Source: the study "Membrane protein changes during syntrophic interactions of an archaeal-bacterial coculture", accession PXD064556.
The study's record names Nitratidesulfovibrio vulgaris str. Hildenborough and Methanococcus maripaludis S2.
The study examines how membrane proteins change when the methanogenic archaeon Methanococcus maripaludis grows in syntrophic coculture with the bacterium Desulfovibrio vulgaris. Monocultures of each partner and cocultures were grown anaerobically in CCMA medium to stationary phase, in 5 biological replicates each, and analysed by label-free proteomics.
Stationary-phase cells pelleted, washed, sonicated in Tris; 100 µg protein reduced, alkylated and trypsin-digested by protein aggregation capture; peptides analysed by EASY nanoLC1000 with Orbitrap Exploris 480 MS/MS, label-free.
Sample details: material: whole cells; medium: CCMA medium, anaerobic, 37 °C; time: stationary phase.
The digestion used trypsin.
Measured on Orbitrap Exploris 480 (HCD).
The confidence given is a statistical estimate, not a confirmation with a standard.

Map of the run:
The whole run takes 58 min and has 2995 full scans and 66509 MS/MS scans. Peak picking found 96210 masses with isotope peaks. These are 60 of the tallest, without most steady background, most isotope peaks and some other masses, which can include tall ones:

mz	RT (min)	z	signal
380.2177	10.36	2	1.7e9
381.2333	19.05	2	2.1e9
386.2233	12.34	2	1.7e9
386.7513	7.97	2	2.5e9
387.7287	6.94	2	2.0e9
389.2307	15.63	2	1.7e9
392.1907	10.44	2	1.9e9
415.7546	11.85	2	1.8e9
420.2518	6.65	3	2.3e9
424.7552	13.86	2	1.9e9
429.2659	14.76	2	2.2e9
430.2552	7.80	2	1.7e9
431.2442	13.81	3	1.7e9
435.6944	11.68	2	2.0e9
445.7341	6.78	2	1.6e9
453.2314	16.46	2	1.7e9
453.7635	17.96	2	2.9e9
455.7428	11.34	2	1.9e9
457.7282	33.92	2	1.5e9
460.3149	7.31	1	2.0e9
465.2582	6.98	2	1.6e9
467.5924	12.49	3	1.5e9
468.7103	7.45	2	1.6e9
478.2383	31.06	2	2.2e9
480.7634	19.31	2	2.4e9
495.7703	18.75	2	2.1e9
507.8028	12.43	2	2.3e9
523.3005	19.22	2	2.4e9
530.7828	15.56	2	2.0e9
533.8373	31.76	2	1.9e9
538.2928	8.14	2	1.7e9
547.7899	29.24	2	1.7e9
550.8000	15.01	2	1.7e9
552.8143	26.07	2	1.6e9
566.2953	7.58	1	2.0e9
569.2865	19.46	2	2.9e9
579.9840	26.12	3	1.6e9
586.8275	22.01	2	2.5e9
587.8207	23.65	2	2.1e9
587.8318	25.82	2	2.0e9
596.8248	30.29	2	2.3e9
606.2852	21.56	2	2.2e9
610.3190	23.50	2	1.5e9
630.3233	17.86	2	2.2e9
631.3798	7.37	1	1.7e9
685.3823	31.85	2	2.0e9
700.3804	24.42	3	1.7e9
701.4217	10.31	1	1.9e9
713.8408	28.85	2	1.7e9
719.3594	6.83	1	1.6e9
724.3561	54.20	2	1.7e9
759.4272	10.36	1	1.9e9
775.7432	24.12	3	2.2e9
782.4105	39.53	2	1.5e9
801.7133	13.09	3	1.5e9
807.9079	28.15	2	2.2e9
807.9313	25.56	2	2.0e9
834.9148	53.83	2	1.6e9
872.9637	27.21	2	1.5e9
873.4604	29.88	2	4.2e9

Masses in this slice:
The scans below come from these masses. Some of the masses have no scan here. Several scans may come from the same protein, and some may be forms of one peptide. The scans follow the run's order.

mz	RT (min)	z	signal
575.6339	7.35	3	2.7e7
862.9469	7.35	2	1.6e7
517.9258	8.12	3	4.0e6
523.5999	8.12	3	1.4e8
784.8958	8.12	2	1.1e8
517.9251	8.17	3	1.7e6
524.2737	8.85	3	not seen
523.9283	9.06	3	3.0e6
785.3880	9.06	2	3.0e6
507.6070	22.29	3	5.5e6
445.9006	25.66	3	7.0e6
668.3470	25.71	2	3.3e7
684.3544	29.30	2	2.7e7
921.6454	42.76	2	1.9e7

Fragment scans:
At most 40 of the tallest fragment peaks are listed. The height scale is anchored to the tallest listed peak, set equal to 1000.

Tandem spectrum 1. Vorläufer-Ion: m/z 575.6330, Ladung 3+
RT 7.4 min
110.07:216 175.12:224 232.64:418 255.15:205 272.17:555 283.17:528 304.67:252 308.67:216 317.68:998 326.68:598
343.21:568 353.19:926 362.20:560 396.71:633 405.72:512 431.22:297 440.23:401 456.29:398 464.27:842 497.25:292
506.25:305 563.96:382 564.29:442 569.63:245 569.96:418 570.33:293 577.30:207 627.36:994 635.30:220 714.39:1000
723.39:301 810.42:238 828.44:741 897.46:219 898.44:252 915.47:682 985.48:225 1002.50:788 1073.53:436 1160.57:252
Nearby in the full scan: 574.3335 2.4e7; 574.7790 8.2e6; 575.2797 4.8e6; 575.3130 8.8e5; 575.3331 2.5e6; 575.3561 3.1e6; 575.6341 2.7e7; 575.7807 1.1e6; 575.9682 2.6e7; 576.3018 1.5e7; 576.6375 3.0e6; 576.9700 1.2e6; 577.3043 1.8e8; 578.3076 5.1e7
Assignment: RVAHTSASSNSGNLAPR
Confidence in the match: very strong
From: Phosphonate ABC transporter, periplasmic phosphonate-binding protein, putative (DVU_1937, Q72AQ5, Nitratidesulfovibrio vulgaris)
Peak annotations:
110.07: imm(H)
175.12: y1
232.64: b4²⁺
255.15: y2-NH3
272.17: y2
283.17: b5²⁺
317.68: b6-H2O²⁺
326.68: b6²⁺
343.21: y3
353.19: b7-H2O²⁺
362.20: b7²⁺
396.71: b8-H2O²⁺
405.72: b8²⁺
440.23: b9-H2O²⁺
456.29: y4
464.27: b4
497.25: b10-H2O²⁺
506.25: b10²⁺
569.63: precursor-H2O³⁺
569.96: precursor-NH3³⁺
627.36: y6
635.30: b13²⁺
714.39: y7
723.39: b7
810.42: b8
828.44: y8
897.46: b9
898.44: y9-NH3
915.47: y9
1002.50: y10
1073.53: y11
1160.57: y12

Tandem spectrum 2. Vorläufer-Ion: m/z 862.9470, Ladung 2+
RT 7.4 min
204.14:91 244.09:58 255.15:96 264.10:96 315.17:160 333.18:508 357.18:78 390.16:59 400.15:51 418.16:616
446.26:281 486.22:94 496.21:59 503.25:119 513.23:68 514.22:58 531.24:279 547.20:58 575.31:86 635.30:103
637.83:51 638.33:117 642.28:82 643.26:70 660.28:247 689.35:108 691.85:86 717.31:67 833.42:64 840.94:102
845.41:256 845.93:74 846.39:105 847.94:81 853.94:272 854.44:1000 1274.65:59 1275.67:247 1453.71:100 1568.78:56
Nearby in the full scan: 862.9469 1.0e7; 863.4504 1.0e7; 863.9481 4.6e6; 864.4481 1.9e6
Assignment: RVAHTSASSNSGNLAPR
Confidence in the match: strong
From: Phosphonate ABC transporter, periplasmic phosphonate-binding protein, putative (DVU_1937, Q72AQ5, Nitratidesulfovibrio vulgaris)
Peak annotations:
255.15: y2-NH3
446.26: b4-H2O
635.30: b13²⁺
691.85: b14²⁺
853.94: precursor-H2O²⁺
854.44: precursor-NH3²⁺
1453.71: b15
1568.78: y16

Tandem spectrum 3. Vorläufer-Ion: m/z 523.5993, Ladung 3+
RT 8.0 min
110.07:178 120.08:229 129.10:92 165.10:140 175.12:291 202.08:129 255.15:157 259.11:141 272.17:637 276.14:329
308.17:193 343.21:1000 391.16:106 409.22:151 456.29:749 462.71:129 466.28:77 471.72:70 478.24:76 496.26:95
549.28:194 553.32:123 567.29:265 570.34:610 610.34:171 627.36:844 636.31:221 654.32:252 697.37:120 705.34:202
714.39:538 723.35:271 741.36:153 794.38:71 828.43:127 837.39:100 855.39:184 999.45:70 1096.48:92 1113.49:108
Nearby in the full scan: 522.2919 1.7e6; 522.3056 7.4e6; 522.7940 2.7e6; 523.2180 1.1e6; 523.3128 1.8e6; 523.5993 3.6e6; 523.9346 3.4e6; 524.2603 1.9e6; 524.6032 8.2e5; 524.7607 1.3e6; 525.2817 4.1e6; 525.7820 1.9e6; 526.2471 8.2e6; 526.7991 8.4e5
Relative to scan 1, this peptide measures about 156.10 Da lighter. Shared peaks include scan 1's y1, y2, y3, y4, y6, y7 and y8. Shifted by that mass: scan 1's b4 to 308.17 (b3 here), b7 to 567.29 (b6 here), b8 to 654.32 (b7 here), b9 to 741.36 (b8 here).
Assignment: VAHTSASSNSGNLAPR
Confidence in the match: very strong
From: Phosphonate ABC transporter, periplasmic phosphonate-binding protein, putative (DVU_1937, Q72AQ5, Nitratidesulfovibrio vulgaris)
Peak annotations:
110.07: imm(H)
175.12: y1
202.08: int SN
255.15: y2-NH3
259.11: int NSG
272.17: y2
308.17: b3
343.21: y3
409.22: b4
456.29: y4
462.71: b10-H2O²⁺
471.72: b10²⁺
478.24: b5-H2O
496.26: b5
549.28: b6-H2O
553.32: y5-NH3
567.29: b6
570.34: y5
610.34: y6-NH3
627.36: y6
636.31: b7-H2O
654.32: b7
697.37: y7-NH3
714.39: y7
723.35: b8-H2O
741.36: b8
828.43: y8
837.39: b9-H2O
855.39: b9
999.45: b11
1096.48: b12-NH3
1113.49: b12

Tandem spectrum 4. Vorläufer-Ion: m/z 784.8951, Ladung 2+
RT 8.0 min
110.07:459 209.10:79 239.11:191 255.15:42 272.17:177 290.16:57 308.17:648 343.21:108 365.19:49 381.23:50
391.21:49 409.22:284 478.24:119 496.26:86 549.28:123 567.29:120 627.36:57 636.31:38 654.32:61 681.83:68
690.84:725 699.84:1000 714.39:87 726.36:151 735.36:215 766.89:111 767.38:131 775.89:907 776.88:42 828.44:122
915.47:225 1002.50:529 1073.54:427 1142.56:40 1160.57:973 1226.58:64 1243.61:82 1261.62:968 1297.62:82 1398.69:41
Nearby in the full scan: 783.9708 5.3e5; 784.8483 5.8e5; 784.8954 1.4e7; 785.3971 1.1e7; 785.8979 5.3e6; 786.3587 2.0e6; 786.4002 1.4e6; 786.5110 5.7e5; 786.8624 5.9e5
Same neutral mass as scan 3, in a different charge state and at about the same time. The peaks in common include scan 3's b5, b6, b7, y2, y3, y6, y7 and y8.
Assignment: VAHTSASSNSGNLAPR
Confidence in the match: very strong
From: Phosphonate ABC transporter, periplasmic phosphonate-binding protein, putative (DVU_1937, Q72AQ5, Nitratidesulfovibrio vulgaris)
Peak annotations:
110.07: imm(H)
209.10: int AH
239.11: int HT
255.15: y2-NH3
272.17: y2
290.16: b3-H2O
308.17: b3
343.21: y3
381.23: a4
391.21: b4-H2O
409.22: b4
478.24: b5-H2O
496.26: b5
549.28: b6-H2O
567.29: b6
627.36: y6
636.31: b7-H2O
654.32: b7
690.84: y14-H2O²⁺
699.84: y14²⁺
714.39: y7
726.36: y15-H2O²⁺
735.36: y15²⁺
775.89: precursor-H2O²⁺
828.44: y8
915.47: y9
1002.50: y10
1073.54: y11
1142.56: y12-H2O
1160.57: y12
1226.58: b13
1243.61: y13-H2O
1261.62: y13
1297.62: b14
1398.69: y14

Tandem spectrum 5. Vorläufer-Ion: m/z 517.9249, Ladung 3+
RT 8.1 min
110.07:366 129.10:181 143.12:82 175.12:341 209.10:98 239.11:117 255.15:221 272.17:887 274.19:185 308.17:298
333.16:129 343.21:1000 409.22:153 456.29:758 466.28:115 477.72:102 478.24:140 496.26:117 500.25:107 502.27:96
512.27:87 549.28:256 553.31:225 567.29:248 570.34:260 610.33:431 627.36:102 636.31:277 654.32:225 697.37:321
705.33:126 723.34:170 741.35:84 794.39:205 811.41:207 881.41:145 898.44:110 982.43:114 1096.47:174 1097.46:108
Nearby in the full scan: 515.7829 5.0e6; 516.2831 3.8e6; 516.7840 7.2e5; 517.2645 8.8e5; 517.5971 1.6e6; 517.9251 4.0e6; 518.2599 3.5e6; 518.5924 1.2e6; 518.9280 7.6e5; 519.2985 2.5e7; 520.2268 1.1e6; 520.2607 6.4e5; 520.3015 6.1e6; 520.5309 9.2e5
Assignment: no peptide assigned

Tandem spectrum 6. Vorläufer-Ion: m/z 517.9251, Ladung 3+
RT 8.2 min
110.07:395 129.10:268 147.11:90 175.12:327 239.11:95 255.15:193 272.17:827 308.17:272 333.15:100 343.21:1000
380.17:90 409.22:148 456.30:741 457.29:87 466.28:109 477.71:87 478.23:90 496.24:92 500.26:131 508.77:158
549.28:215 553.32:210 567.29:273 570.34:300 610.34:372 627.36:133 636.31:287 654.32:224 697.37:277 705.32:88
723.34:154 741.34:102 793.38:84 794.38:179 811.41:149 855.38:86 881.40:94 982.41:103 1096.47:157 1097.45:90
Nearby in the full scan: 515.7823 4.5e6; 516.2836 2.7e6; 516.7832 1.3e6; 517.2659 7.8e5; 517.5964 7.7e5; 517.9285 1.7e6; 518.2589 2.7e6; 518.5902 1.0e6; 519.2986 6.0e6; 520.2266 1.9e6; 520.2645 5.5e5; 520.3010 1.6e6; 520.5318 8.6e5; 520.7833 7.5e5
Compared with scan 4, this peptide measures about 17.02 Da lighter. The peaks in common include that scan's b3, b4, b6, b7, y2 and y3. Moved by the same mass: scan 4's y6 to 610.34, y7 to 697.37, y8 to 811.41.
Assignment: VAHTSASSNSGN(-17.03)LAPR
Confidence in the match: weak
Lower-ranked matches: VAHTSASSN(-17.03)SGNLAPR, very weak
The doubt is over which residue is modified.
From: Phosphonate ABC transporter, periplasmic phosphonate-binding protein, putative (DVU_1937, Q72AQ5, Nitratidesulfovibrio vulgaris), if the peptide is right
Peak annotations (best match):
110.07: imm(H)
175.12: y1
239.11: int HT
255.15: y2-NH3
272.17: y2
308.17: b3
343.21: y3
409.22: b4
456.30: y4
549.28: b6-H2O
567.29: b6
610.34: y6
636.31: b7-H2O
654.32: b7
697.37: y7
723.34: b8-H2O
794.38: y8-NH3
811.41: y8
1096.47: b12

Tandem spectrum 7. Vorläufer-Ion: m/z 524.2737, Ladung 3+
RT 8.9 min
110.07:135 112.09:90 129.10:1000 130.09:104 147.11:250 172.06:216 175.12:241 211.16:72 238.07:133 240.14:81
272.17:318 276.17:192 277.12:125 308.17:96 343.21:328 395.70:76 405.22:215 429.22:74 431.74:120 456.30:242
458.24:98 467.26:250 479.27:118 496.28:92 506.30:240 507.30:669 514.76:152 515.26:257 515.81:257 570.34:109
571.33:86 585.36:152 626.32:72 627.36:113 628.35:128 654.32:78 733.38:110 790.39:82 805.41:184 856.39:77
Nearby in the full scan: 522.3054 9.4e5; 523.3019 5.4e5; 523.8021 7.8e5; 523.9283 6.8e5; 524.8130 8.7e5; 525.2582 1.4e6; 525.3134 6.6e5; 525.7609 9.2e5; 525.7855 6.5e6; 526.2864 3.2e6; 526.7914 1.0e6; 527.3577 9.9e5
Assignment: VAHTSASSNSGNLAPR selected as M+2
Confidence in the match: strong
From: Phosphonate ABC transporter, periplasmic phosphonate-binding protein, putative (DVU_1937, Q72AQ5, Nitratidesulfovibrio vulgaris)
Peak annotations:
110.07: imm(H)
112.09: imm(R-NH3)
175.12: y1
272.17: y2
308.17: b3
343.21: y3
456.30: y4
458.24: y9²⁺
570.34: y5
627.36: y6
654.32: b7

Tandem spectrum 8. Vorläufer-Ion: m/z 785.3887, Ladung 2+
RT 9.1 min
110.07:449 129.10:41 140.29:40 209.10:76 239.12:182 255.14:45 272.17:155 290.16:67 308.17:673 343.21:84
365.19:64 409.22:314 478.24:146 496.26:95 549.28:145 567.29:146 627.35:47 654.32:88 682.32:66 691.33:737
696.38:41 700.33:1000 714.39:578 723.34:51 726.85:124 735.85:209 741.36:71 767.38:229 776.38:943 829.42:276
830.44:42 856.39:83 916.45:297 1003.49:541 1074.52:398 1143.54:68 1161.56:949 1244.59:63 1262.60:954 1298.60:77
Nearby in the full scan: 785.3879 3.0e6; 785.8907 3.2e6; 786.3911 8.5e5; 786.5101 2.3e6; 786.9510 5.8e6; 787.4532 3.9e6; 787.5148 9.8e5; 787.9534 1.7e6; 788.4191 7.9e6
Relative to scan 3, the neutral mass is about 0.99 Da heavier. Recurring here: that scan's b5, b6, b7, b8, y2, y3, y6 and y7. Moved by the same mass: that scan's b9 to 856.39, y8 to 829.42.
Assignment: VAHTSASSN(+0.98)SGNLAPR
Confidence in the match: very strong
From: Phosphonate ABC transporter, periplasmic phosphonate-binding protein, putative (DVU_1937, Q72AQ5, Nitratidesulfovibrio vulgaris)
Peak annotations:
110.07: imm(H)
209.10: int AH
239.12: int HT
255.14: y2-NH3
272.17: y2
290.16: b3-H2O
308.17: b3
343.21: y3
409.22: b4
478.24: b5-H2O
496.26: b5
549.28: b6-H2O
567.29: b6
627.35: y6
654.32: b7
691.33: y14-H2O²⁺
696.38: y7-H2O
700.33: y14²⁺
714.39: y7
723.34: b8-H2O
726.85: y15-H2O²⁺
735.85: y15²⁺
741.36: b8
776.38: precursor-H2O²⁺
829.42: y8
856.39: b9
916.45: y9
1003.49: y10
1074.52: y11
1143.54: y12-H2O
1161.56: y12
1244.59: y13-H2O
1262.60: y13
1298.60: b14

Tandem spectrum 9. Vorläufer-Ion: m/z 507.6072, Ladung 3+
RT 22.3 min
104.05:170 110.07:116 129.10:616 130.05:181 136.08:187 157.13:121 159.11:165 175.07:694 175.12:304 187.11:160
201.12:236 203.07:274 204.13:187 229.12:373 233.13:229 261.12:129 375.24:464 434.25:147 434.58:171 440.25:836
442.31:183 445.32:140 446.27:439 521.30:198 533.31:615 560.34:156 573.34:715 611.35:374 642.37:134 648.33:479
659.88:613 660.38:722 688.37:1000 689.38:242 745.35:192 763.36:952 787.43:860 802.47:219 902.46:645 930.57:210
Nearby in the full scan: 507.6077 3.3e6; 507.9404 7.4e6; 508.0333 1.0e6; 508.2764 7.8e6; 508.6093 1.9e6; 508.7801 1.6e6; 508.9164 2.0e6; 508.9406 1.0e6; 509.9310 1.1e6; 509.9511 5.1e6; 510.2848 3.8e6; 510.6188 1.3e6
Assignment: DSPYQKLEDLKGK
Confidence in the match: very strong
From: Phosphonate ABC transporter, periplasmic phosphonate-binding protein, putative (DVU_1937, Q72AQ5, Nitratidesulfovibrio vulgaris)
Peak annotations:
129.10: y1-H2O
136.08: imm(Y)
175.07: a2
187.11: y2-NH3
203.07: b2
204.13: y2
440.25: y11³⁺
445.32: y4
521.30: y9-NH3²⁺
533.31: int YQKL
560.34: y5
611.35: y10²⁺
659.88: y11²⁺
660.38: y11²⁺ M+1
689.38: y6
802.47: y7
930.57: y8

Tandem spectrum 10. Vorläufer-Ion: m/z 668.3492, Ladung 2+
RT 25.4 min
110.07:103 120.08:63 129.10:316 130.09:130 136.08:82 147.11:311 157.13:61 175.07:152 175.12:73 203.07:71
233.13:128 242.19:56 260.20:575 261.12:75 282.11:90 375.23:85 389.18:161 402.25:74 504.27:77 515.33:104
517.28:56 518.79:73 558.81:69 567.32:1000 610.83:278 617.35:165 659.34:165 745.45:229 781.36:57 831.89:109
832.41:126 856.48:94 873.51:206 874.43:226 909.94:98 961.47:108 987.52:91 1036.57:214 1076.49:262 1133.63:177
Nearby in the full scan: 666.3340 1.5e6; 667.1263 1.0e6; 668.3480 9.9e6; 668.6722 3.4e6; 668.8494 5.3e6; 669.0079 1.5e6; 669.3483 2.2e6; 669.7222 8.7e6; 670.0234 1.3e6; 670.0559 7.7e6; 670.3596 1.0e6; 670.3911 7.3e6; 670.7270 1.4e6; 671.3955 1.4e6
Against scan 9, this peptide measures about 185.12 Da lighter. Shared peaks include that scan's b2. Moved by the same mass: scan 9's y4 to 260.20 (y2 here), y5 to 375.23 (y3 here), y6 to 504.27 (y4 here), y7 to 617.35 (y5 here), y8 to 745.45 (y6 here).
Assignment: DSPYQKLEDLK
Confidence in the match: very strong
From: Phosphonate ABC transporter, periplasmic phosphonate-binding protein, putative (DVU_1937, Q72AQ5, Nitratidesulfovibrio vulgaris)
Peak annotations:
129.10: y1-H2O
130.09: y1-NH3
136.08: imm(Y)
147.11: y1
175.07: a2
203.07: b2
233.13: int PY-CO
242.19: y2-H2O
260.20: y2
261.12: int PY
282.11: b3-H2O
375.23: y3
389.18: int PYQ
504.27: y4
517.28: int PYQK
518.79: y8²⁺
558.81: y9-NH3²⁺
567.32: y9²⁺
610.83: y10²⁺
617.35: y5
659.34: precursor-H2O²⁺
745.45: y6
856.48: y7-NH3
873.51: y7
961.47: b8
1036.57: y8
1076.49: b9
1133.63: y9

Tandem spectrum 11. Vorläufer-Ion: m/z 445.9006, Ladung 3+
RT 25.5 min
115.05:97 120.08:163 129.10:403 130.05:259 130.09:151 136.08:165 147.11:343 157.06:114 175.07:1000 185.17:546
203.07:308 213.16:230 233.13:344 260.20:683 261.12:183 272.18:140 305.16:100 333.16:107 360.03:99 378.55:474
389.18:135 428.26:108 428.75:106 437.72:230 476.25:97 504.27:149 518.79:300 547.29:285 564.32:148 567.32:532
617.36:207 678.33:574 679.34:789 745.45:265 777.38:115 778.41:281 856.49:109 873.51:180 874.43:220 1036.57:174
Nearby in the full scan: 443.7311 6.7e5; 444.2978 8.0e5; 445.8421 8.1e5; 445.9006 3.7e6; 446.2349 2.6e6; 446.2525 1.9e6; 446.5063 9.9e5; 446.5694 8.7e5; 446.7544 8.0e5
Same neutral mass as scan 10, at another charge and at about the same time. Shared peaks include that scan's y2, y4, y5, y6, y7, y8, y8²⁺ and y9²⁺.
Assignment: DSPYQKLEDLK
Confidence in the match: very strong
From: Phosphonate ABC transporter, periplasmic phosphonate-binding protein, putative (DVU_1937, Q72AQ5, Nitratidesulfovibrio vulgaris)
Peak annotations:
129.10: y1-H2O
130.09: y1-NH3
136.08: imm(Y)
147.11: y1
175.07: a2
203.07: b2
233.13: int PY-CO
260.20: y2
261.12: int PY
378.55: y9³⁺
389.18: int PYQ
428.75: y7-NH3²⁺
504.27: y4
518.79: y8²⁺
567.32: y9²⁺
617.36: y5
745.45: y6
873.51: y7
1036.57: y8

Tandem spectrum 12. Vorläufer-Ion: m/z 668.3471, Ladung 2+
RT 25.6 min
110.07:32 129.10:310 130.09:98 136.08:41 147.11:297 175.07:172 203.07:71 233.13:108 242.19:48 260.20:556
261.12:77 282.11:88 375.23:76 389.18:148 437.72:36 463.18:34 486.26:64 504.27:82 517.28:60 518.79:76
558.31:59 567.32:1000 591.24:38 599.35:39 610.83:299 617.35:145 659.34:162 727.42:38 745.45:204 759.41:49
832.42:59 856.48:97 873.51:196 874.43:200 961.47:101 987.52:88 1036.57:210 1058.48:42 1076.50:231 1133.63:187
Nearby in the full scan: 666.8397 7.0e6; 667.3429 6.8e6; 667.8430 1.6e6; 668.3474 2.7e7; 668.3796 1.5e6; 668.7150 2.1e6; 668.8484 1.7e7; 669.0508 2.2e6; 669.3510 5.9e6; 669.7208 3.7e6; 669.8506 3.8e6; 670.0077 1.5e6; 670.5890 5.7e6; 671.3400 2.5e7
Same neutral mass as scan 11, in a different charge state and at about the same time. The peaks in common include that scan's y2, y4, y5, y6, y7, y8, y8²⁺ and y9²⁺.
Assignment: DSPYQKLEDLK
Confidence in the match: very strong
From: Phosphonate ABC transporter, periplasmic phosphonate-binding protein, putative (DVU_1937, Q72AQ5, Nitratidesulfovibrio vulgaris)
Peak annotations:
129.10: y1-H2O
130.09: y1-NH3
136.08: imm(Y)
147.11: y1
175.07: a2
203.07: b2
233.13: int PY-CO
242.19: y2-H2O
260.20: y2
261.12: int PY
282.11: b3-H2O
375.23: y3
389.18: int PYQ
486.26: y4-H2O
504.27: y4
517.28: int PYQK
518.79: y8²⁺
558.31: y9-H2O²⁺
567.32: y9²⁺
591.24: b5
599.35: y5-H2O
610.83: y10²⁺
617.35: y5
659.34: precursor-H2O²⁺
745.45: y6
832.42: b7
856.48: y7-NH3
873.51: y7
961.47: b8
1036.57: y8
1058.48: b9-H2O
1076.50: b9
1133.63: y9

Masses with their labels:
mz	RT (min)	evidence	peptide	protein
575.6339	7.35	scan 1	RVAHTSASSNSGNLAPR	Phosphonate ABC transporter, periplasmic phosphonate-binding protein, putative (Q72AQ5)
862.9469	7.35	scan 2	RVAHTSASSNSGNLAPR	Phosphonate ABC transporter, periplasmic phosphonate-binding protein, putative (Q72AQ5)
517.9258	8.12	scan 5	no label	-
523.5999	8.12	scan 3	VAHTSASSNSGNLAPR	Phosphonate ABC transporter, periplasmic phosphonate-binding protein, putative (Q72AQ5)
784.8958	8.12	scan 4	VAHTSASSNSGNLAPR	Phosphonate ABC transporter, periplasmic phosphonate-binding protein, putative (Q72AQ5)
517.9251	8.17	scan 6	VAHTSASSNSGN(-17.03)LAPR (uncertain)	Phosphonate ABC transporter, periplasmic phosphonate-binding protein, putative (Q72AQ5), if the peptide is right
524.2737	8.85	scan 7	VAHTSASSNSGNLAPR selected as M+2	Phosphonate ABC transporter, periplasmic phosphonate-binding protein, putative (Q72AQ5)
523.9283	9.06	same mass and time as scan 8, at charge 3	VAHTSASSN(+0.98)SGNLAPR	Phosphonate ABC transporter, periplasmic phosphonate-binding protein, putative (Q72AQ5)
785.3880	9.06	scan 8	VAHTSASSN(+0.98)SGNLAPR	Phosphonate ABC transporter, periplasmic phosphonate-binding protein, putative (Q72AQ5)
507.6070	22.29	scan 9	DSPYQKLEDLKGK	Phosphonate ABC transporter, periplasmic phosphonate-binding protein, putative (Q72AQ5)
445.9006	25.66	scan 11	DSPYQKLEDLK	Phosphonate ABC transporter, periplasmic phosphonate-binding protein, putative (Q72AQ5)
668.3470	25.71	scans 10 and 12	DSPYQKLEDLK	Phosphonate ABC transporter, periplasmic phosphonate-binding protein, putative (Q72AQ5)
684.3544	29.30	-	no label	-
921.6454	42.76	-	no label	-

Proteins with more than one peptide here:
- Scans 1, 2, 3, 4, 7, 8, 9, 10, 11 and 12: 4 peptides of Phosphonate ABC transporter, periplasmic phosphonate-binding protein, putative (DVU_1937, Q72AQ5, Nitratidesulfovibrio vulgaris). These scans cover residues 155-184 of its 337 residues. Scan 6 may belong here too.